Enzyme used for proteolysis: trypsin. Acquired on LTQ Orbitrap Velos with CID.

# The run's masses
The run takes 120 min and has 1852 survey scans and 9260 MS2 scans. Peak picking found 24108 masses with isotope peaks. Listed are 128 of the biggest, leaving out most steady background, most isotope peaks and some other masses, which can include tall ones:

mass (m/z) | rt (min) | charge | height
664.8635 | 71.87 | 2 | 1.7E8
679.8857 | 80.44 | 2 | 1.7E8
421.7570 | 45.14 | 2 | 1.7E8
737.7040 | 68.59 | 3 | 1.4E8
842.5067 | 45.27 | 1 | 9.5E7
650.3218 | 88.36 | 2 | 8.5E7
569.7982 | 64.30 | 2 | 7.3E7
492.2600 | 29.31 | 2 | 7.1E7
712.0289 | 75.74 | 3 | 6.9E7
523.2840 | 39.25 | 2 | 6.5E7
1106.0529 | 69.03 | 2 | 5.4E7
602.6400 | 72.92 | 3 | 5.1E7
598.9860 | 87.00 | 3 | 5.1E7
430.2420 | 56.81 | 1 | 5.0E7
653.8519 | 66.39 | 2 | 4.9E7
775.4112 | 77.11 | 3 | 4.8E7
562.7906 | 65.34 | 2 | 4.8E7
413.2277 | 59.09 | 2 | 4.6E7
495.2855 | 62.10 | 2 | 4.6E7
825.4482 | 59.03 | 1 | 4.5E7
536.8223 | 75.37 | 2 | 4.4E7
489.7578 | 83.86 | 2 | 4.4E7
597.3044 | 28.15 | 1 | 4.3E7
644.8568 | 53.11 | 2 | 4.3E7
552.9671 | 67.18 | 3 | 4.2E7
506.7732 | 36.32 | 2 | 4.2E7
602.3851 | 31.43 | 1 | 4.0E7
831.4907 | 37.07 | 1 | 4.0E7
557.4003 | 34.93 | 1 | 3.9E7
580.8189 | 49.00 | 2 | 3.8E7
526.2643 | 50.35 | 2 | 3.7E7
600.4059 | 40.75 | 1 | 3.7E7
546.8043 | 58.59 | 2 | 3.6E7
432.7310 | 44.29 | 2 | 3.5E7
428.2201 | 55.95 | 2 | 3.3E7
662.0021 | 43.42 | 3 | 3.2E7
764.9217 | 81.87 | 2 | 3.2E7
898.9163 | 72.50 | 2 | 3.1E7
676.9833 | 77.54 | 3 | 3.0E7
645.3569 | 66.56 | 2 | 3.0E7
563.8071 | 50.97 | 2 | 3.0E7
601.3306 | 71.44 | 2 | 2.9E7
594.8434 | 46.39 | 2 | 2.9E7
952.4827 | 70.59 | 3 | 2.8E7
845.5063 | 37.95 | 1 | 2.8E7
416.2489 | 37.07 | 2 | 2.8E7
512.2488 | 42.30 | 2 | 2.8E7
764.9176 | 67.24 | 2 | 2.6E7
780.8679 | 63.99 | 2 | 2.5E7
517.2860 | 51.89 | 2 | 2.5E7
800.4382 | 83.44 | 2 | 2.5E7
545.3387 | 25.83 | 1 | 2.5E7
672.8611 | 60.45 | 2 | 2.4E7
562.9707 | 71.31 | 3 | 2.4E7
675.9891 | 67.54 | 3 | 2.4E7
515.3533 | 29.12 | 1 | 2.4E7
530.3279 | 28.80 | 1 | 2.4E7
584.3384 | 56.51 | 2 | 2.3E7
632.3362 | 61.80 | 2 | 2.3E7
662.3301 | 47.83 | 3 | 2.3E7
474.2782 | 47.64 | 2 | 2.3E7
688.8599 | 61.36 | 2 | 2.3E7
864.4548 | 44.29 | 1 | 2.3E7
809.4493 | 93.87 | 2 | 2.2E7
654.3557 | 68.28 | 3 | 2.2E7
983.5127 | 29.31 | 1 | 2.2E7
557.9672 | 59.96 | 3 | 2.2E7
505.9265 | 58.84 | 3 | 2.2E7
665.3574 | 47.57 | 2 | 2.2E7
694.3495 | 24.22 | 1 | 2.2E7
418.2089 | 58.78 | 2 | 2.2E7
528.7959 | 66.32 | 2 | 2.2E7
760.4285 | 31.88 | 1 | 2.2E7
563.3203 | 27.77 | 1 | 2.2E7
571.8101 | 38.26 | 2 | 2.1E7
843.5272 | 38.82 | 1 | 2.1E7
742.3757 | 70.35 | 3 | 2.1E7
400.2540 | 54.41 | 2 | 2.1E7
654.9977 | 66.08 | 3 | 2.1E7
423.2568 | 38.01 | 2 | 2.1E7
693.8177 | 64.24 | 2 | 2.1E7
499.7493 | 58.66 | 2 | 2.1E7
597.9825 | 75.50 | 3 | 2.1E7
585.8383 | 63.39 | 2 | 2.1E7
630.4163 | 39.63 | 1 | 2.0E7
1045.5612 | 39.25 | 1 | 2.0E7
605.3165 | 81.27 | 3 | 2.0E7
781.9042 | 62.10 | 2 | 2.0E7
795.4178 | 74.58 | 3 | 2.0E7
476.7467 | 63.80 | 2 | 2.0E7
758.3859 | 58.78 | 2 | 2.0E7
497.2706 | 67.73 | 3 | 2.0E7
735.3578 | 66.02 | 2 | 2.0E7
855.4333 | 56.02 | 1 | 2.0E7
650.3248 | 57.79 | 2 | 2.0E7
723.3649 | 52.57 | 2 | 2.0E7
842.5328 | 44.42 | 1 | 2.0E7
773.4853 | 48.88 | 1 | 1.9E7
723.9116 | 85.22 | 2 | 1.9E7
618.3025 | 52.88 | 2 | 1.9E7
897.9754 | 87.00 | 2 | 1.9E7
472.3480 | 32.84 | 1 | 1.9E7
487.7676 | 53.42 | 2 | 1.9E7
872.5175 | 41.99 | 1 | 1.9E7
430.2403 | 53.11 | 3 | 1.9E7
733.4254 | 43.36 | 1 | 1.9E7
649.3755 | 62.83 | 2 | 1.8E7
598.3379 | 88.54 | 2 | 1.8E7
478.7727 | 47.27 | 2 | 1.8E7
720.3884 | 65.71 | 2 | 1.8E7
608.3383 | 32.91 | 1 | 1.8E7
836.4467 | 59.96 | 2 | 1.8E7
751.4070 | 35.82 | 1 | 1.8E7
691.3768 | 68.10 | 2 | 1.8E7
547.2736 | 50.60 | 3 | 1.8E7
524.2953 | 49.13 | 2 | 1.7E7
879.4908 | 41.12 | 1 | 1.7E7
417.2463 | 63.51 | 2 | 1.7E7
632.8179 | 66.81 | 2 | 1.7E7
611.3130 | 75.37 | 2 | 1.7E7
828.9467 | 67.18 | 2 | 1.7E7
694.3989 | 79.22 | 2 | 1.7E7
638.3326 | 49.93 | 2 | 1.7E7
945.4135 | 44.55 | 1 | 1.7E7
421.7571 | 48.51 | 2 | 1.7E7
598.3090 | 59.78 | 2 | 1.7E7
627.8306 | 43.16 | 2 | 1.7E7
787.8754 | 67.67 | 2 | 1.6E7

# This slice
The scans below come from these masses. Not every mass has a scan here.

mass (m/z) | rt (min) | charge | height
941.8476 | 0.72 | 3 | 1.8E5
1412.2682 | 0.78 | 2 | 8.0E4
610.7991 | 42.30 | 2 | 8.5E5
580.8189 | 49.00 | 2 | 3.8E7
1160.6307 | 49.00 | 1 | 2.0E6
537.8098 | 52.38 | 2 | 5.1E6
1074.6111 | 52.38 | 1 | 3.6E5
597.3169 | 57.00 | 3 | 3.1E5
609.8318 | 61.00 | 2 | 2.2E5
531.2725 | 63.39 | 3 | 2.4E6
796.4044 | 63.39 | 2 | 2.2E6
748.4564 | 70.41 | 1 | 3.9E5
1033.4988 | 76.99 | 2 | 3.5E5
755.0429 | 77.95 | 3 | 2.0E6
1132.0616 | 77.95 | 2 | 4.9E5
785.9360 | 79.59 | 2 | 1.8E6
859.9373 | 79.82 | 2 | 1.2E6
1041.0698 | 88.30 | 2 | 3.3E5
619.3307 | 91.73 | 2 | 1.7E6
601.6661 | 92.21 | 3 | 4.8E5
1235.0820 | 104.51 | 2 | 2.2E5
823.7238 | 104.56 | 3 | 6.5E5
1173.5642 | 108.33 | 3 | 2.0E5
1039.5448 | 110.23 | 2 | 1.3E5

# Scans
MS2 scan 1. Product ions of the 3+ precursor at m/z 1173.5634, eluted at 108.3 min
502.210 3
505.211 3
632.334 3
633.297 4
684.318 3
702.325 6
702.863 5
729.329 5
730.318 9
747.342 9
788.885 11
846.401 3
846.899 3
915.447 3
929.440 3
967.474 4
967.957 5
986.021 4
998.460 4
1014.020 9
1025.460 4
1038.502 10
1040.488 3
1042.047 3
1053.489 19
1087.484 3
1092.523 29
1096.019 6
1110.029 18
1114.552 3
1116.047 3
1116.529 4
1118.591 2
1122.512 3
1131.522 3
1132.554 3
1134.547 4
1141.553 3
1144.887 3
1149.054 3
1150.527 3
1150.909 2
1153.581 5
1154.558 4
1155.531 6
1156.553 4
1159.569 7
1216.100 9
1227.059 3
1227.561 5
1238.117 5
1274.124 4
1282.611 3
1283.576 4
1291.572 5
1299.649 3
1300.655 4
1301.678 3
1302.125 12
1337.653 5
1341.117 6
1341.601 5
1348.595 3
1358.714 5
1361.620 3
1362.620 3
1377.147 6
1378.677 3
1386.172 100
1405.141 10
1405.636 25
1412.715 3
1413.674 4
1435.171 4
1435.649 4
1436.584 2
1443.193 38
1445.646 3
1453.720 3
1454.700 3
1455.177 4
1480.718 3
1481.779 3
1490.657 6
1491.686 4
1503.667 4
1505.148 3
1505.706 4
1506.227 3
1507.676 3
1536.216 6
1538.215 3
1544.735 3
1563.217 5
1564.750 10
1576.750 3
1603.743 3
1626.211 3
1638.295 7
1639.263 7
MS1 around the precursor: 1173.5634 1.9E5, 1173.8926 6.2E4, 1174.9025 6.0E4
Explained peaks: none made
Plausible peptides: none found

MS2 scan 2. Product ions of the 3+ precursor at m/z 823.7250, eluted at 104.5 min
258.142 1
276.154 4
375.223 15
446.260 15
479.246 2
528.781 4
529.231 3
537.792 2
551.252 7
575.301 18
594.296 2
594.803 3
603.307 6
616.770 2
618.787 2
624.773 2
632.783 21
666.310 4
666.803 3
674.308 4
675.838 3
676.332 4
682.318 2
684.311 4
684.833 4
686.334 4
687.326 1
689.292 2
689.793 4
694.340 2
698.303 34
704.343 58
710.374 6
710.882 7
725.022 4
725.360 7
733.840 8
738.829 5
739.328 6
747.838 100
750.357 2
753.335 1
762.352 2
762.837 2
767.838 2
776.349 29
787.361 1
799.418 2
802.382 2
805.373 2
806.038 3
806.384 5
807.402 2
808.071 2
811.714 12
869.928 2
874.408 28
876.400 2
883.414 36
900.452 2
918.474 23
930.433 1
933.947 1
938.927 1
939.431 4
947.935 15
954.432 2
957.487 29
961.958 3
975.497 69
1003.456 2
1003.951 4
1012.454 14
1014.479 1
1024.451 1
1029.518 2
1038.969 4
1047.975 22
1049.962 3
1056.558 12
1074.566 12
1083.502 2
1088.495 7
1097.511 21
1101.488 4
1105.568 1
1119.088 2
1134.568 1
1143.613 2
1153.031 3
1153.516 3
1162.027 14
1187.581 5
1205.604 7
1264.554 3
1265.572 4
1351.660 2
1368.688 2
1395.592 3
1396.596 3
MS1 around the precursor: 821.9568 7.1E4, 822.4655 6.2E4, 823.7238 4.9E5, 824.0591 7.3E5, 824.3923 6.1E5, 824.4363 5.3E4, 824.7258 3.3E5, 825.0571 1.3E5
Explained peaks:
- y2, 276.154
- y3, 375.223
- y4, 446.260
- y5, 575.301
- y6, 704.343
- y8, 918.474
- y9, 975.497
- y10, 1074.566
- y11, 1205.604
- y11²⁺, 603.307
- y12²⁺, 684.833
- b8, 954.432
- b9, 1101.488
- b9²⁺, 551.252
- b10, 1264.554
- b10²⁺, 632.783
- b11, 1395.592
- b11²⁺, 698.303
- b12²⁺, 747.838
- b13²⁺, 776.349
- b15²⁺, 883.414
- b16²⁺, 947.935
- b17²⁺, 1012.454
- b18²⁺, 1047.975
- b19²⁺, 1097.511
- b20²⁺, 1162.027
- y2-H2O, 258.142
- y6-H2O, 686.334
- y7-H2O, 799.418
- y9-H2O, 957.487
- y9-H2O²⁺, 479.246
- y10-H2O, 1056.558
- y10-H2O²⁺, 528.781
- y11-H2O²⁺, 594.296
- y12-H2O²⁺, 675.838
- y17-H2O²⁺, 961.958
- b11-H2O²⁺, 689.292
- b11-NH3²⁺, 689.793
- b12-H2O²⁺, 738.829
- b12-NH3²⁺, 739.328
- b13-NH3²⁺, 767.838
- b15-H2O²⁺, 874.408
- b16-H2O²⁺, 938.927
- b17-H2O²⁺, 1003.456
- b17-NH3²⁺, 1003.951
- b18-H2O²⁺, 1038.969
- b19-H2O²⁺, 1088.495
- b20-H2O²⁺, 1153.031
- b20-NH3²⁺, 1153.516
- y11-H2O²⁺ isotope, 594.803
- b11 isotope, 1396.596
Plausible peptides:
- YDHLPEQAFYMVGTIEEAVEK (almost certain, 99%)

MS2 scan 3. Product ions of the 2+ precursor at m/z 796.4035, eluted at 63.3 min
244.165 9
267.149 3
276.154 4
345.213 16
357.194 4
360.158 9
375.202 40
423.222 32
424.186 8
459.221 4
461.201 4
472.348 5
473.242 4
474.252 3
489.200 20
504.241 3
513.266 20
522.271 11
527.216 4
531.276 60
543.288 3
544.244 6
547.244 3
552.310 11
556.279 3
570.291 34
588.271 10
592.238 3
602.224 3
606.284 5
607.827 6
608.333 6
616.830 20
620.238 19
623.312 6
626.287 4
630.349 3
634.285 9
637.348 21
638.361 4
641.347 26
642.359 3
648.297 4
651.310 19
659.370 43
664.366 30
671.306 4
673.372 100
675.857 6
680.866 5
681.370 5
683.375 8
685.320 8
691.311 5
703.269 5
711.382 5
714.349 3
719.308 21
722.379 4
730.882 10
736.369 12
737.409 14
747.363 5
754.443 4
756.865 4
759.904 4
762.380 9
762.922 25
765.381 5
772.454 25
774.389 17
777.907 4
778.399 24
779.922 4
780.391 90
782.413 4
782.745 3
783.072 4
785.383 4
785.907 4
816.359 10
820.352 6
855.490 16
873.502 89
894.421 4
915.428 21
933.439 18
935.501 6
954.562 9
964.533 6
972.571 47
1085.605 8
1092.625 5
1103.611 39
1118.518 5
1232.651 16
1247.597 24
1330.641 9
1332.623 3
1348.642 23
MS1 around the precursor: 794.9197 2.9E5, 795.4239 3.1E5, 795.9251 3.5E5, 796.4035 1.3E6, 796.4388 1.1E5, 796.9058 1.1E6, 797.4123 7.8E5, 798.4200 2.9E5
Explained peaks:
- y2, 244.165
- y3, 345.213
- y4, 474.252
- y5, 531.276
- y6, 659.370
- y7, 772.454
- y8, 873.502
- y9, 972.571
- y10, 1103.611
- y10²⁺, 552.310
- y11, 1232.651
- y11²⁺, 616.830
- y12²⁺, 673.372
- y13²⁺, 730.882
- b3, 360.158
- b4, 489.200
- b5, 620.238
- b6, 719.308
- b7, 820.352
- b8, 933.439
- b11, 1247.597
- b12, 1348.642
- y5-H2O, 513.266
- y7-H2O, 754.443
- y8-H2O, 855.490
- y9-H2O, 954.562
- y10-H2O, 1085.605
- y11-H2O²⁺, 607.827
- y12-H2O²⁺, 664.366
- y13-NH3²⁺, 722.379
- b5-H2O, 602.224
- b8-H2O, 915.428
- b12-H2O, 1330.641
- b13-H2O²⁺, 714.349
- a6, 691.311
- int. IQ[Deamidated]MV, 473.242
- y11-H2O²⁺ isotope, 608.333
Plausible peptides:
- MDIQ[Deamidated]MVTLKGETPK (almost certain, 99%)

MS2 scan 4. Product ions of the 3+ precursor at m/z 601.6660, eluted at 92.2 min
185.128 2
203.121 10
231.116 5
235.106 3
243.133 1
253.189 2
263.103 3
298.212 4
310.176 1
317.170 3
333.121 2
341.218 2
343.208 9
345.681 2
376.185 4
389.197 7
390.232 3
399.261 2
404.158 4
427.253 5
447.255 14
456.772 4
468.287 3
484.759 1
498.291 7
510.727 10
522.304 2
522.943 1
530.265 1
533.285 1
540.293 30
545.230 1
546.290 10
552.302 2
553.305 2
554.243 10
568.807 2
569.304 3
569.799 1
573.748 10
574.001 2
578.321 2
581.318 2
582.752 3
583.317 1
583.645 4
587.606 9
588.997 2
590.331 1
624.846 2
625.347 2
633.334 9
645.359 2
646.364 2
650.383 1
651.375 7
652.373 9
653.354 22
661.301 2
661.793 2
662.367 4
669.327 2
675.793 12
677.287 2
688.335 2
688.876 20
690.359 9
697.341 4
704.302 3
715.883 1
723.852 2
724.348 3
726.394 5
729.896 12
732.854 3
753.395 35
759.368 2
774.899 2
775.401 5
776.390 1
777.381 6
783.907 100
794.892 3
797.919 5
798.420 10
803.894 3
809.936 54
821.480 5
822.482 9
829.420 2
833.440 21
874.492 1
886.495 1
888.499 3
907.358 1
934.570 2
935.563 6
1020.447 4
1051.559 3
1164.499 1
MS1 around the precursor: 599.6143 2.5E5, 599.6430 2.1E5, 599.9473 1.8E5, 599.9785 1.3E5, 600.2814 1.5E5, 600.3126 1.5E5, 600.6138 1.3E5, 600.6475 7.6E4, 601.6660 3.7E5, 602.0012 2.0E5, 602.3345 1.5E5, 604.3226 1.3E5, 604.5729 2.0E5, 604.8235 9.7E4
Explained peaks:
- y11²⁺, 624.846
- y12²⁺, 653.354
- y13²⁺, 688.876
- y14²⁺, 753.395
- y15²⁺, 809.936
- b2, 185.128
- b3, 298.212
- b4, 427.253
- b5, 498.291
- b11-H2O²⁺, 540.293
- a4, 399.261
- int. FEV, 376.185
- y11²⁺ isotope, 625.347
Plausible peptides:
- ALLEAGGDIEKAFEVLK (highly likely, 85%)
- other (less likely, 15%)

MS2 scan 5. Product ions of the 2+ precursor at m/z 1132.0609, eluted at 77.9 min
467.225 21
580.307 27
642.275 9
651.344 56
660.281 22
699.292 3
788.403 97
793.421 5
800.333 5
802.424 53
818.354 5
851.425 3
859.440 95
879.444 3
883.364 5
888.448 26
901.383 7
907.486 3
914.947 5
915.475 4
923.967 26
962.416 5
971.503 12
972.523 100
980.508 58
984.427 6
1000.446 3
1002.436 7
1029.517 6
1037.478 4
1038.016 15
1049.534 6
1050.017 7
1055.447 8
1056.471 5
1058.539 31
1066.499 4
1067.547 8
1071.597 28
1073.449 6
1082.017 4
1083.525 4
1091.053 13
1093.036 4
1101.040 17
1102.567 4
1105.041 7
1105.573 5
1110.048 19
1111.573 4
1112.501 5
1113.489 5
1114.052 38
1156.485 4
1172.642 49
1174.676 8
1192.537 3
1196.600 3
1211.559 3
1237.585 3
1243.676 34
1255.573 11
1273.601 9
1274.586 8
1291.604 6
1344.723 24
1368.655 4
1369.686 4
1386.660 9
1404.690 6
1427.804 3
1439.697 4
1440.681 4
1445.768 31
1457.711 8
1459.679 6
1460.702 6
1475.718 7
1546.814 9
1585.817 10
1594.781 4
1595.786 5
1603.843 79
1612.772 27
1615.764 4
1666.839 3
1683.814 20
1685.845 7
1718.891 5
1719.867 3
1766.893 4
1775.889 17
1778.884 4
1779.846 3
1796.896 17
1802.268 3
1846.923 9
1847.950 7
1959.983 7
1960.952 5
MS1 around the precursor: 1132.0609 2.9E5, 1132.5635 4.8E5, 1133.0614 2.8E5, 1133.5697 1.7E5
Explained peaks:
- y3, 467.225
- y4, 580.307
- y5, 651.344
- y6, 788.403
- y7, 859.440
- y8, 972.523
- y9, 1071.597
- y10, 1172.642
- y11, 1243.676
- y12, 1344.723
- y13, 1445.768
- y14, 1546.814
- y15, 1603.843
- y15²⁺, 802.424
- y17, 1775.889
- y17²⁺, 888.448
- y18, 1846.923
- y18²⁺, 923.967
- y19²⁺, 980.508
- y20²⁺, 1038.016
- b7, 660.281
- b9, 818.354
- b13, 1192.537
- b14, 1291.604
- b15, 1404.690
- b16, 1475.718
- b17, 1612.772
- b18, 1683.814
- b19, 1796.896
- b21²⁺, 1058.539
- y15-H2O, 1585.817
- y15-H2O²⁺, 793.421
- y16-NH3²⁺, 851.425
- y17-H2O²⁺, 879.444
- y19-H2O²⁺, 971.503
- y20-NH3²⁺, 1029.517
- b7-H2O, 642.275
- b8-H2O, 699.292
- b9-H2O, 800.333
- b10-H2O, 901.383
- b11-H2O, 1002.436
- b15-H2O, 1386.660
- b16-H2O, 1457.711
- b17-H2O, 1594.781
- b19-H2O, 1778.884
- b21-H2O²⁺, 1049.534
- b21-NH3²⁺, 1050.017
- b17-H2O isotope, 1595.786
Plausible peptides:
- TSDIAGDGTTTATVLAHAIYRE (almost certain, 99%)

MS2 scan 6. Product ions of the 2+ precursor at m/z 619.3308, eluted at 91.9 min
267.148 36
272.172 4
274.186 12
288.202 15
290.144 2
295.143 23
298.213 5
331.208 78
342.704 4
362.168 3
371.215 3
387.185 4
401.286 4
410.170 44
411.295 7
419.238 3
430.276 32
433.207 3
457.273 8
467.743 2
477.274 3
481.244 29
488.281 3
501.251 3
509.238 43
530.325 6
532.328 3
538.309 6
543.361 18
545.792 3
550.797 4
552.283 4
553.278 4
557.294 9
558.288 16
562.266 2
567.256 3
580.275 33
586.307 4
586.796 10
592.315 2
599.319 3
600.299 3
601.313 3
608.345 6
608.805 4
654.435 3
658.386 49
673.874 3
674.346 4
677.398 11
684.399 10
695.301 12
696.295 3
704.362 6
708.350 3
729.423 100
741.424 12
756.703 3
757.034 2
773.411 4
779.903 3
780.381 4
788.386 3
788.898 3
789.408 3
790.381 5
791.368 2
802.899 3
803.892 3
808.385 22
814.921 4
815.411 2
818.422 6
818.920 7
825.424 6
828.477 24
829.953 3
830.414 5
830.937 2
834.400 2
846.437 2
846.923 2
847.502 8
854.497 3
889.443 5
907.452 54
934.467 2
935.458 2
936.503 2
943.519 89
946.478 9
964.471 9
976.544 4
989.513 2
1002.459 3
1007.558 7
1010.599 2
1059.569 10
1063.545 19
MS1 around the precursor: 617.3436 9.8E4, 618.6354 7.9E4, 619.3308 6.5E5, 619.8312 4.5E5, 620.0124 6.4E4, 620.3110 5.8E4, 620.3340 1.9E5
Explained peaks:
- y2, 274.186
- y3, 331.208
- y4, 430.276
- y5, 543.361
- y6, 658.386
- y7, 729.423
- y9, 943.519
- y10²⁺, 545.792
- b2, 295.143
- b3, 410.170
- b4, 509.238
- b5, 580.275
- b6, 695.301
- b7, 808.385
- b8, 907.452
- b9, 964.471
- b10, 1063.545
- b5-H2O, 562.266
- b7-H2O, 790.381
- b8-H2O, 889.443
- a2, 267.148
- a4, 481.244
- a5, 552.283
- int. FDV, 362.168
- int. FDVA, 433.207
Plausible peptides:
- FFDVADLVGVR (almost certain, 99%)

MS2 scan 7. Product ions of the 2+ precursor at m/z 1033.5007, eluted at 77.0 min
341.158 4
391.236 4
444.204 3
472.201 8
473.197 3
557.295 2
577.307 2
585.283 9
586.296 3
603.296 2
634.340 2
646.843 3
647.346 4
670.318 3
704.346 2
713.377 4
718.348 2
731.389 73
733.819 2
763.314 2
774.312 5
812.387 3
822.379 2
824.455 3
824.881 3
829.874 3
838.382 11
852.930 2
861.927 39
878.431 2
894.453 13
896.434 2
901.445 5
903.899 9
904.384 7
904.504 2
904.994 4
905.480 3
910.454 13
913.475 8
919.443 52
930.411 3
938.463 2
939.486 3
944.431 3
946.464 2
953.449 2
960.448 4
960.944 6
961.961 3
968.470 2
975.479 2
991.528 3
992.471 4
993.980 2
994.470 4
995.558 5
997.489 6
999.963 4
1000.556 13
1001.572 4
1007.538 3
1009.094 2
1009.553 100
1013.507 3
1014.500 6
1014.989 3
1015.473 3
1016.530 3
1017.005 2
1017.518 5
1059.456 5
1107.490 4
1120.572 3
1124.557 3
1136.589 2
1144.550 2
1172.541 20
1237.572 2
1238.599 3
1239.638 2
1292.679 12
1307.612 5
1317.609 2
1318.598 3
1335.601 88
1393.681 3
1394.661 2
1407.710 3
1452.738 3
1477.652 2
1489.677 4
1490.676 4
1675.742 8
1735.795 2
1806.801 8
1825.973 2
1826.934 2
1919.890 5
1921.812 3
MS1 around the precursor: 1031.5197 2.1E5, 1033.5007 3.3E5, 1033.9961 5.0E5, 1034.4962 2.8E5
Explained peaks:
- y3, 391.236
- y4, 577.307
- y5, 634.340
- y6, 731.389
- y7, 894.453
- y8, 1007.538
- y9, 1136.589
- y10, 1292.679
- y10²⁺, 646.843
- y11, 1407.710
- y13²⁺, 812.387
- y14²⁺, 861.927
- y15²⁺, 919.443
- b7, 774.312
- b8, 930.411
- b9, 1059.456
- b10, 1172.541
- b11, 1335.601
- b13, 1489.677
- b14, 1675.742
- b14²⁺, 838.382
- b15, 1806.801
- b15²⁺, 903.899
- b16, 1919.890
- b16²⁺, 960.448
- y14-H2O²⁺, 852.930
- b11-H2O, 1317.609
- b14-NH3²⁺, 829.874
- a10, 1144.550
- a11, 1307.612
- int. PGW, 341.158
- int. PGWM, 472.201
- int. PGWMI, 585.283
- y10²⁺ isotope, 647.346
- b16²⁺ isotope, 960.944
- b13 isotope, 1490.676
Plausible peptides:
- LDDVSEDRELYPGWMIK (almost certain, 99%)

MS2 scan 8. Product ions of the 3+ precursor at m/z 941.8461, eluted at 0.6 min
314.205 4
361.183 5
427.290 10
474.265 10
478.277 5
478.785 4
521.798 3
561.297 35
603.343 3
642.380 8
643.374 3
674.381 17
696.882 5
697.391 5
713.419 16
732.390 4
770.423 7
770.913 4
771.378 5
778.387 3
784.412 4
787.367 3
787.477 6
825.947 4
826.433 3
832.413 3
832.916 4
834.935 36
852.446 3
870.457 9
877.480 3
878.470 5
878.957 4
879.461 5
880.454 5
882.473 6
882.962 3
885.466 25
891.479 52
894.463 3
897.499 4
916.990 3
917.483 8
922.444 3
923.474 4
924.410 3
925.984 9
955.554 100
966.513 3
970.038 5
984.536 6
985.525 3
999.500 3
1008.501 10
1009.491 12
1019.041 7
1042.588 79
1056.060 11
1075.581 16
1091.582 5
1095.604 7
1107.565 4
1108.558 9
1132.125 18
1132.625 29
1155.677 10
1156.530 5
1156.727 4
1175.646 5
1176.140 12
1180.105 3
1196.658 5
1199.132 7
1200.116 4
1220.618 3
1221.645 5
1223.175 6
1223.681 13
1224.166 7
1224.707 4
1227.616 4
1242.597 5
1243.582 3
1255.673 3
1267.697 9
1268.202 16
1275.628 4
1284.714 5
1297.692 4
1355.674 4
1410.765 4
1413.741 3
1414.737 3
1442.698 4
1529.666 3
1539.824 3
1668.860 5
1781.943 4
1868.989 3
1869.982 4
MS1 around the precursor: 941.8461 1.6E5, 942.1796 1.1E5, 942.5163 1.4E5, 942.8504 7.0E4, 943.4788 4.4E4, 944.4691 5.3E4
Explained peaks:
- y3, 361.183
- y4, 474.265
- y5, 561.297
- y6, 674.381
- y7, 787.477
- y9, 955.554
- y9²⁺, 478.277
- y10, 1042.588
- y10²⁺, 521.798
- y11, 1155.677
- y12, 1284.714
- y13, 1413.741
- y18²⁺, 970.038
- y20²⁺, 1056.060
- y21²⁺, 1091.582
- y23²⁺, 1199.132
- y24²⁺, 1255.673
- b3, 314.205
- b4, 427.290
- b6, 642.380
- b7, 713.419
- b9, 885.466
- b11, 1095.604
- b12, 1196.658
- b13, 1297.692
- b14, 1410.765
- b15, 1539.824
- b16, 1668.860
- b17, 1781.943
- b18, 1868.989
- y12-NH3, 1267.697
- y19-NH3²⁺, 1019.041
- y13 isotope, 1414.737
- b18 isotope, 1869.982
Plausible peptides:
- TLVISQAGDPLTTLEEISPALLSLADR (almost certain, 99%)

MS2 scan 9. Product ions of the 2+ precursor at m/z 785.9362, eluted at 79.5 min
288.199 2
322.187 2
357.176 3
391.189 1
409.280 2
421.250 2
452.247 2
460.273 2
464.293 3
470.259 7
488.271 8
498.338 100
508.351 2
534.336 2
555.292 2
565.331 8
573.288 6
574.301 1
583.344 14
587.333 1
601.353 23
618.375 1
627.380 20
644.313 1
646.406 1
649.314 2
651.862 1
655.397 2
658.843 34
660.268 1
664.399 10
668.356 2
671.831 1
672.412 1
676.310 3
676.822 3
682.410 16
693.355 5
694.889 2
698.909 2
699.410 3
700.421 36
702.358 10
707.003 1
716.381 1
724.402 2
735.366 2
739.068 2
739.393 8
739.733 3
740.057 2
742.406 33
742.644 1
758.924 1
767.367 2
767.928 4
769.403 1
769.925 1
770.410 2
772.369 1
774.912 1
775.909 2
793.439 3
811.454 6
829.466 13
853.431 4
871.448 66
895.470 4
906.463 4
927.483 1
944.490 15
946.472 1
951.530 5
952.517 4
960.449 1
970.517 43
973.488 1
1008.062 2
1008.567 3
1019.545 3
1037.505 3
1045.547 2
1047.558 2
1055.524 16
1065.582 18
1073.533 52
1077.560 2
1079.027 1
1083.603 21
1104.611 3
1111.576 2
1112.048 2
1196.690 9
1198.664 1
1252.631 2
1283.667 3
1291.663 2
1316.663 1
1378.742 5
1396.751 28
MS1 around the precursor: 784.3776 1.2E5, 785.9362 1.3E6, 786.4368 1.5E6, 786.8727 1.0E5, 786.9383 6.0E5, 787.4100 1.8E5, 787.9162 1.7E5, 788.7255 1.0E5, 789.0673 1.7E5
Explained peaks:
- y2, 288.199
- y4, 498.338
- y5, 627.380
- y6, 742.406
- y7, 871.448
- y8, 970.517
- y9, 1083.603
- y10, 1196.690
- y12²⁺, 698.909
- b5, 488.271
- b6, 601.353
- b7, 700.421
- b8, 829.466
- b9, 944.490
- b10, 1073.533
- b12, 1283.667
- b13, 1396.751
- y6-H2O, 724.402
- y7-H2O, 853.431
- y9-H2O, 1065.582
- b4-H2O, 357.176
- b5-H2O, 470.259
- b6-H2O, 583.344
- b7-H2O, 682.410
- b8-H2O, 811.454
- b10-H2O, 1055.524
- b13-H2O, 1378.742
- a5, 460.273
- y12²⁺ isotope, 699.410
Plausible peptides:
- SSSILLVEDEPLIR (almost certain, 99%)

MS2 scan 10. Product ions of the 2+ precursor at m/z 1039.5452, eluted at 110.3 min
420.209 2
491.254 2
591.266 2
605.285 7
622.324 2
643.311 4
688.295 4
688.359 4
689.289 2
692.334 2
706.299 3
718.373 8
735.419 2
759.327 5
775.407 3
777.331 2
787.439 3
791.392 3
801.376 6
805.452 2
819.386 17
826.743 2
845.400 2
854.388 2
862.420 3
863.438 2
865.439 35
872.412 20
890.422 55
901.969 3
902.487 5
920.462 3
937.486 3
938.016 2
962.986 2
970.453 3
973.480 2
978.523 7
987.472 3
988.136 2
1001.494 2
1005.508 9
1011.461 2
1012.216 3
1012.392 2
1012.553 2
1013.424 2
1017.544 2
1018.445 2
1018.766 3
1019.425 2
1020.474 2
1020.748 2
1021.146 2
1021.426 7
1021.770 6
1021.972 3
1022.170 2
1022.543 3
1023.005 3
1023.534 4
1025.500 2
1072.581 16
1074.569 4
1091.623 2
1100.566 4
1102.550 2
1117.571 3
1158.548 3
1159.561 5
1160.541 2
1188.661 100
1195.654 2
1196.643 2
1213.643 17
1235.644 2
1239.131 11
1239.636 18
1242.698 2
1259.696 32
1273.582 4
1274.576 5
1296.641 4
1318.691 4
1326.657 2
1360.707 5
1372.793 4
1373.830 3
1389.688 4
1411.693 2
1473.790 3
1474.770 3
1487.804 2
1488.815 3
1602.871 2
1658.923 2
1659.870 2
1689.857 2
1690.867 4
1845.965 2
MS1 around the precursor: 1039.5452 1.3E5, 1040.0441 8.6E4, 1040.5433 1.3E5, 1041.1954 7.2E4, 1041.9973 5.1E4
Explained peaks:
- y4, 420.209
- y5, 491.254
- y6, 605.285
- y7, 718.373
- y8, 865.439
- y9, 978.523
- y10, 1091.623
- y11, 1188.661
- y12, 1259.696
- y13, 1372.793
- y14, 1487.804
- y16, 1689.857
- y17²⁺, 901.969
- y18²⁺, 937.486
- b6, 591.266
- b7, 706.299
- b8, 819.386
- b9, 890.422
- b10, 987.472
- b11, 1100.566
- b12, 1213.643
- b13, 1360.707
- b14, 1473.790
- y10-NH3, 1074.569
- b7-H2O, 688.295
- b8-H2O, 801.376
- b9-H2O, 872.412
- b12-H2O, 1195.654
- a8, 791.392
- y14 isotope, 1488.815
- y16 isotope, 1690.867
Plausible peptides:
- GFALSDDLAPLIFLNAADSK (almost certain, 99%)

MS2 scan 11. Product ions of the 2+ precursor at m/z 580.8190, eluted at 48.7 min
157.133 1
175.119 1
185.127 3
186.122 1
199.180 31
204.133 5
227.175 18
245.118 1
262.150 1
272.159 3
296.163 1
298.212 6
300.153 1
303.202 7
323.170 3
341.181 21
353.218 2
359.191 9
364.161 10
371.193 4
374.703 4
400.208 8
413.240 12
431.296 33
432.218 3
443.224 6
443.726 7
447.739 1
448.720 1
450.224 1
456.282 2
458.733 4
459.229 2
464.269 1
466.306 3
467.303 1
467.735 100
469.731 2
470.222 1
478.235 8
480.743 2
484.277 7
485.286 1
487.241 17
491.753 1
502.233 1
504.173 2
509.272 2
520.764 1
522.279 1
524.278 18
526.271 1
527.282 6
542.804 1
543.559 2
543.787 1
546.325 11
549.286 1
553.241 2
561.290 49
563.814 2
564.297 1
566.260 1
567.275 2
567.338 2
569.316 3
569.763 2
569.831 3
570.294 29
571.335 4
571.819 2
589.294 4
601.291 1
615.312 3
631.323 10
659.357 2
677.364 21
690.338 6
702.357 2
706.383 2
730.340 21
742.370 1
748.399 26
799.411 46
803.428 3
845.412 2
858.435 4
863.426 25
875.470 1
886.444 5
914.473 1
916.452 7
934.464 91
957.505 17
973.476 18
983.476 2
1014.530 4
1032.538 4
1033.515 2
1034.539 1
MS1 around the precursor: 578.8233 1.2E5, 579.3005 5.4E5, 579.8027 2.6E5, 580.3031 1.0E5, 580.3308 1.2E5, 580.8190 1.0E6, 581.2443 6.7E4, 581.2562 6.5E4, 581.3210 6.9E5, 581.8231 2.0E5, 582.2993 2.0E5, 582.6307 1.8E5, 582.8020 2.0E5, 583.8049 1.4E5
Explained peaks:
- y2, 204.133
- y3, 303.202
- y4, 431.296
- y5, 546.325
- y6, 677.364
- y7, 748.399
- y7²⁺, 374.703
- y8, 863.426
- y8²⁺, 432.218
- y9, 934.464
- y9²⁺, 467.735
- y10²⁺, 524.278
- b2, 227.175
- b3, 298.212
- b4, 413.240
- b5, 484.277
- b6, 615.312
- b7, 730.340
- b8, 858.435
- b9, 957.505
- b10, 1014.530
- y2-H2O, 186.122
- y6-H2O, 659.357
- y8-H2O, 845.412
- y9-H2O, 916.452
- y9-H2O²⁺, 458.733
- a2, 199.180
- a5, 456.282
- parent-H2O²⁺, 571.819
- int. IA-CO, 157.133
- int. IA, 185.127
- int. IAD, 300.153
- int. IADA, 371.193
Plausible peptides:
- LIADAMDKVGK (almost certain, 99%)

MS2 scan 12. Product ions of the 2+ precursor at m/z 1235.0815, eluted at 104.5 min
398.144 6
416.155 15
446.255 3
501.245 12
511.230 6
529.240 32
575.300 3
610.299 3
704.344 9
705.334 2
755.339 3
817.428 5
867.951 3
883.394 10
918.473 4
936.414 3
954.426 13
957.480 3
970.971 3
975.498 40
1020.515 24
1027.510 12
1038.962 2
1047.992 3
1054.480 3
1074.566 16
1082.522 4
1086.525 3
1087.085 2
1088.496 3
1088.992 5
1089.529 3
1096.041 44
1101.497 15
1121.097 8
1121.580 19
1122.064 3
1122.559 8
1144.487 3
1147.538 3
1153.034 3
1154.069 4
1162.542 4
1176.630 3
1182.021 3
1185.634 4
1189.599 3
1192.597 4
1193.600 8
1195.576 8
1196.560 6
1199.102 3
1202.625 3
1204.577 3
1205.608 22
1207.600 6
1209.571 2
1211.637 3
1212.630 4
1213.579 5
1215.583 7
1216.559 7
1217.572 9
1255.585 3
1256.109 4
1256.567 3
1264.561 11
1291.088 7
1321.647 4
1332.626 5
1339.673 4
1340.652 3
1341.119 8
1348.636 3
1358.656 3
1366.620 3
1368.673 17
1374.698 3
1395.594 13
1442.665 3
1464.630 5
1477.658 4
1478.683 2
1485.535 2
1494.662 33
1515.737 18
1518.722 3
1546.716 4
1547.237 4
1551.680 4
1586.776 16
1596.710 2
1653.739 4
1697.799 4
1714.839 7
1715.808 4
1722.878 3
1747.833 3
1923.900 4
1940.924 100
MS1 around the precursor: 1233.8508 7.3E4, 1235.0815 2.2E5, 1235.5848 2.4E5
Same neutral mass as scan 2, at another charge and at about the same time. The peaks in common include that scan's b11, y4, y5, y6, y8, y9, y10 and y11.
Explained peaks:
- y4, 446.255
- y5, 575.300
- y6, 704.344
- y7, 817.428
- y8, 918.473
- y9, 975.498
- y10, 1074.566
- y11, 1205.608
- y12, 1368.673
- y13, 1515.737
- y14, 1586.776
- y15, 1714.839
- y17, 1940.924
- y17²⁺, 970.971
- y18²⁺, 1027.510
- y19²⁺, 1096.041
- b3, 416.155
- b4, 529.240
- b6, 755.339
- b7, 883.394
- b8, 954.426
- b9, 1101.497
- b10, 1264.561
- b11, 1395.594
- b12, 1494.662
- b13, 1551.680
- y9-H2O, 957.480
- y15-NH3, 1697.799
- y17-NH3, 1923.900
- b3-H2O, 398.144
- b4-H2O, 511.230
- b8-H2O, 936.414
- b12-NH3, 1477.658
- b18-H2O²⁺, 1038.962
- b19-H2O²⁺, 1088.496
- b19-NH3²⁺, 1088.992
- b20-H2O²⁺, 1153.034
- a4, 501.245
Plausible peptides:
- YDHLPEQAFYMVGTIEEAVEK (almost certain, 99%)

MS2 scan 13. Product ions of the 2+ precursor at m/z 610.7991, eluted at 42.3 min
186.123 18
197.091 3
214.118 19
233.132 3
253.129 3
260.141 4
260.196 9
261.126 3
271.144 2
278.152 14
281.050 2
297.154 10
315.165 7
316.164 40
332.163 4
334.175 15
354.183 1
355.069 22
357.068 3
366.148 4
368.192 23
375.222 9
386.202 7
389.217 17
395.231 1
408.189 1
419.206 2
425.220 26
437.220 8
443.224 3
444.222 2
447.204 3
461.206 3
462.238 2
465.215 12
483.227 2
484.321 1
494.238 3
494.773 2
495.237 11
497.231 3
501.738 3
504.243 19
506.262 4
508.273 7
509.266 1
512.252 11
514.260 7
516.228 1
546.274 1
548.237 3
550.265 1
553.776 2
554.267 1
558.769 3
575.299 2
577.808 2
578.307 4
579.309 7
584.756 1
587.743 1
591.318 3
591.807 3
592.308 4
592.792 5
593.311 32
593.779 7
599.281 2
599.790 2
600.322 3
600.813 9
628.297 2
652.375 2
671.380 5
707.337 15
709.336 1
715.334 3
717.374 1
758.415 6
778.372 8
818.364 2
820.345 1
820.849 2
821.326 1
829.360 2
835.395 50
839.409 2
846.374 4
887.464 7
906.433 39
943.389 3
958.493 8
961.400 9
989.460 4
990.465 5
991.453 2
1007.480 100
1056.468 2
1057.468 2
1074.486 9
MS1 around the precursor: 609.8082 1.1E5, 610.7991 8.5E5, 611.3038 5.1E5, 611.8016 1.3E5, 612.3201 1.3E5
Explained peaks:
- y2, 260.196
- y3, 375.222
- y4, 506.262
- y6, 707.337
- y7, 778.372
- y8, 835.395
- y9, 906.433
- y10, 1007.480
- y10²⁺, 504.243
- y11²⁺, 553.776
- b2, 214.118
- b3, 315.165
- b4, 386.202
- b5, 443.224
- b6, 514.260
- b7, 628.297
- b8, 715.334
- b9, 846.374
- b10, 961.400
- b11, 1074.486
- y8-NH3, 818.364
- y10-H2O, 989.460
- y10-H2O²⁺, 495.237
- b2-NH3, 197.091
- b3-H2O, 297.154
- b4-H2O, 368.192
- b6-NH3, 497.231
- b10-H2O, 943.389
- b11-H2O, 1056.468
- a2, 186.123
- y10-H2O isotope, 990.465
- b11-H2O isotope, 1057.468
Plausible peptides:
- NVTAGANSMDIK (almost certain, 99%)

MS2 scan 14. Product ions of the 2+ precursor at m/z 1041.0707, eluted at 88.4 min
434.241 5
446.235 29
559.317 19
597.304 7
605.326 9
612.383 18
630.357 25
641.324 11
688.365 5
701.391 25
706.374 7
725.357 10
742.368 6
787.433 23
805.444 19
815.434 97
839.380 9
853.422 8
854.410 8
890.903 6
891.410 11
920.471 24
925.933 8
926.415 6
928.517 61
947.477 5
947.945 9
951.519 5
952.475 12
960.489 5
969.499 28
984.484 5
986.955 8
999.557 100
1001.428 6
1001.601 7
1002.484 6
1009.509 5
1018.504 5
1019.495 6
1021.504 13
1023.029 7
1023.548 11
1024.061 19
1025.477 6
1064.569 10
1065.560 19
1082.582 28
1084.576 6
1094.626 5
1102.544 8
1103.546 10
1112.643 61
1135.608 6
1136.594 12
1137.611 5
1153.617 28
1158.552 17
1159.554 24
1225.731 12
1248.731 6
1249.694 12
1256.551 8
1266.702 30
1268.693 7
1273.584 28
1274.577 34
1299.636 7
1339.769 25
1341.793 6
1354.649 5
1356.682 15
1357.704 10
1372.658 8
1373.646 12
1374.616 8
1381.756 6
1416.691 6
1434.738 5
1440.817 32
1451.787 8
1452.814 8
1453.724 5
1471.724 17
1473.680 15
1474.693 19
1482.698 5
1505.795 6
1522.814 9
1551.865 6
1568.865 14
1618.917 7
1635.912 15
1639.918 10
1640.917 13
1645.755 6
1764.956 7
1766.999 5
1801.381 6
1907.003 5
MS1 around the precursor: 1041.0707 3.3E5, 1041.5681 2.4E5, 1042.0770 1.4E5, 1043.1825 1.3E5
Explained peaks:
- y4, 446.235
- y5, 559.317
- y6, 630.357
- y7, 701.391
- y8, 815.434
- y9, 928.517
- y10, 999.557
- y11, 1112.643
- y12, 1225.731
- y13, 1339.769
- y14, 1440.817
- y15, 1568.865
- y16, 1639.918
- b7, 641.324
- b8, 742.368
- b10, 969.499
- b11, 1082.582
- b12, 1153.617
- b13, 1266.702
- b15, 1451.787
- b16, 1522.814
- b17, 1635.912
- b18, 1764.956
- b20, 1907.003
- y11-H2O, 1094.626
- y15-NH3, 1551.865
- b8-NH3, 725.357
- b9-NH3, 839.380
- b10-NH3, 952.475
- b11-H2O, 1064.569
- b11-NH3, 1065.560
- b12-H2O, 1135.608
- b12-NH3, 1136.594
- b13-NH3, 1249.694
- b15-NH3, 1434.738
- b16-NH3, 1505.795
- y16 isotope, 1640.917
Plausible peptides:
- VGDVAAQTNLLALNAAIEAAR (almost certain, 99%)

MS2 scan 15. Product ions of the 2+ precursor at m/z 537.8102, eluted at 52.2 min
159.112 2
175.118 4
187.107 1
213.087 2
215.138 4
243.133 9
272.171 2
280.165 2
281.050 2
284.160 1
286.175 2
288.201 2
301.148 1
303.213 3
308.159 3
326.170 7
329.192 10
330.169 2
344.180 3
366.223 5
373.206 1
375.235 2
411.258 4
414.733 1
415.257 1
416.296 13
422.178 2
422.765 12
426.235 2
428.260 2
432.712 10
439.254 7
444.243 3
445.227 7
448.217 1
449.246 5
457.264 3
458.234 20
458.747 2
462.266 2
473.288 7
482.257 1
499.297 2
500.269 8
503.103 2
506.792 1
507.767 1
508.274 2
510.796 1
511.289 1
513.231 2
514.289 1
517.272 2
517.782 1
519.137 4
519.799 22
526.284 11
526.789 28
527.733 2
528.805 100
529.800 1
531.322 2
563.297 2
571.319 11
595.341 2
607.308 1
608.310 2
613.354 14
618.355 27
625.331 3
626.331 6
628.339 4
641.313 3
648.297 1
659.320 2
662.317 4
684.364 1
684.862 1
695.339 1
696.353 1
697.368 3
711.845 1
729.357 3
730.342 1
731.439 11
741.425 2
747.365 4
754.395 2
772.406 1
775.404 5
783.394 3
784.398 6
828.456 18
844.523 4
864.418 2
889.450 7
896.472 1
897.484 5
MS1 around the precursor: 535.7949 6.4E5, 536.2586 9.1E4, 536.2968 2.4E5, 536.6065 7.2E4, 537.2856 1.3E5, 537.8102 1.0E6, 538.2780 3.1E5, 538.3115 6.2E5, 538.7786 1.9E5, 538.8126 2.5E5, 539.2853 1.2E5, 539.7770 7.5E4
Explained peaks:
- y1, 175.118
- y2, 303.213
- y3, 416.296
- y4, 531.322
- y5, 618.355
- y6, 731.439
- y6²⁺, 366.223
- y7, 844.523
- y7²⁺, 422.765
- y8²⁺, 473.288
- b3, 344.180
- b4, 457.264
- b6, 659.320
- b7, 772.406
- b2-H2O, 213.087
- b3-H2O, 326.170
- b4-H2O, 439.254
- b5-H2O, 526.284
- b6-H2O, 641.313
- b7-H2O, 754.395
- parent-H2O²⁺, 528.805
- int. TL, 215.138
- int. TLLS, 415.257
- int. SDIK, 444.243
Plausible peptides:
- Q[Deamidated]TLLSDIKR (almost certain, 99%)

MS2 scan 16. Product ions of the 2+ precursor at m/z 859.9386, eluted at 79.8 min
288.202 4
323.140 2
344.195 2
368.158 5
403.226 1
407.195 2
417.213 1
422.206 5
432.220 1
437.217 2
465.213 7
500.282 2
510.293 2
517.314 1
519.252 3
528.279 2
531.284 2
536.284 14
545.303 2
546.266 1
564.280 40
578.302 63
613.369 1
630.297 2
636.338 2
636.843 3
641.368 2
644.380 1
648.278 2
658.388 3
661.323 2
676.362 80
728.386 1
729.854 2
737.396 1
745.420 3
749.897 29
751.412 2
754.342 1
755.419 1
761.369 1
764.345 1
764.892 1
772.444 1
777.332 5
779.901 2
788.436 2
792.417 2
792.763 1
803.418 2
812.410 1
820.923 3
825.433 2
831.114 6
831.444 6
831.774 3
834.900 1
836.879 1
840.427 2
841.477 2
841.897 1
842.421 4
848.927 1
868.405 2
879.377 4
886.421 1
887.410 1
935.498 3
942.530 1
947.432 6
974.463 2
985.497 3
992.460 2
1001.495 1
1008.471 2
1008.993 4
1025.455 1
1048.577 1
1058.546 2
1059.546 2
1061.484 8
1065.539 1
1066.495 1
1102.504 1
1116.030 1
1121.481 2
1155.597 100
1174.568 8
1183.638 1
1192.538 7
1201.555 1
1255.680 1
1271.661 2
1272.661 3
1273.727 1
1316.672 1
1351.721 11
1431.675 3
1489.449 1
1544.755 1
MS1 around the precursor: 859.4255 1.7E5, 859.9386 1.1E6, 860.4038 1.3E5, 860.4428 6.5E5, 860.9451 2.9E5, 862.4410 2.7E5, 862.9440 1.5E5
Explained peaks: none made
Plausible peptides: no reliable match

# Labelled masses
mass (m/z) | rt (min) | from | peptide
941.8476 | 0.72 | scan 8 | TLVISQAGDPLTTLEEISPALLSLADR
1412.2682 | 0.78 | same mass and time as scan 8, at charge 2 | TLVISQAGDPLTTLEEISPALLSLADR
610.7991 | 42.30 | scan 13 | NVTAGANSMDIK
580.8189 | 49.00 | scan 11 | LIADAMDKVGK
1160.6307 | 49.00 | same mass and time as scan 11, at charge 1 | LIADAMDKVGK
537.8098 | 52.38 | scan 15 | Q[Deamidated]TLLSDIKR
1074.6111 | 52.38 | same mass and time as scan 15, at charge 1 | Q[Deamidated]TLLSDIKR
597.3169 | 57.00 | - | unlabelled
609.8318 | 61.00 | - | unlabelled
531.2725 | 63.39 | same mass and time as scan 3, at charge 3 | MDIQ[Deamidated]MVTLKGETPK
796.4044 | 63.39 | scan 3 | MDIQ[Deamidated]MVTLKGETPK
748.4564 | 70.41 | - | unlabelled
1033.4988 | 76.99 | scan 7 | LDDVSEDRELYPGWMIK
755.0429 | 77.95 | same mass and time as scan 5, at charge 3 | TSDIAGDGTTTATVLAHAIYRE
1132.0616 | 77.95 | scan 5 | TSDIAGDGTTTATVLAHAIYRE
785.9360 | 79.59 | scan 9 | SSSILLVEDEPLIR
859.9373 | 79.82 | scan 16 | unlabelled
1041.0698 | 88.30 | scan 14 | VGDVAAQTNLLALNAAIEAAR
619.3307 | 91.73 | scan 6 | FFDVADLVGVR
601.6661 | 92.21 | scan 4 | ALLEAGGDIEKAFEVLK
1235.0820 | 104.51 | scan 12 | YDHLPEQAFYMVGTIEEAVEK
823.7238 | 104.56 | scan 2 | YDHLPEQAFYMVGTIEEAVEK
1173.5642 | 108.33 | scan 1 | unlabelled
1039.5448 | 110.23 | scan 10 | GFALSDDLAPLIFLNAADSK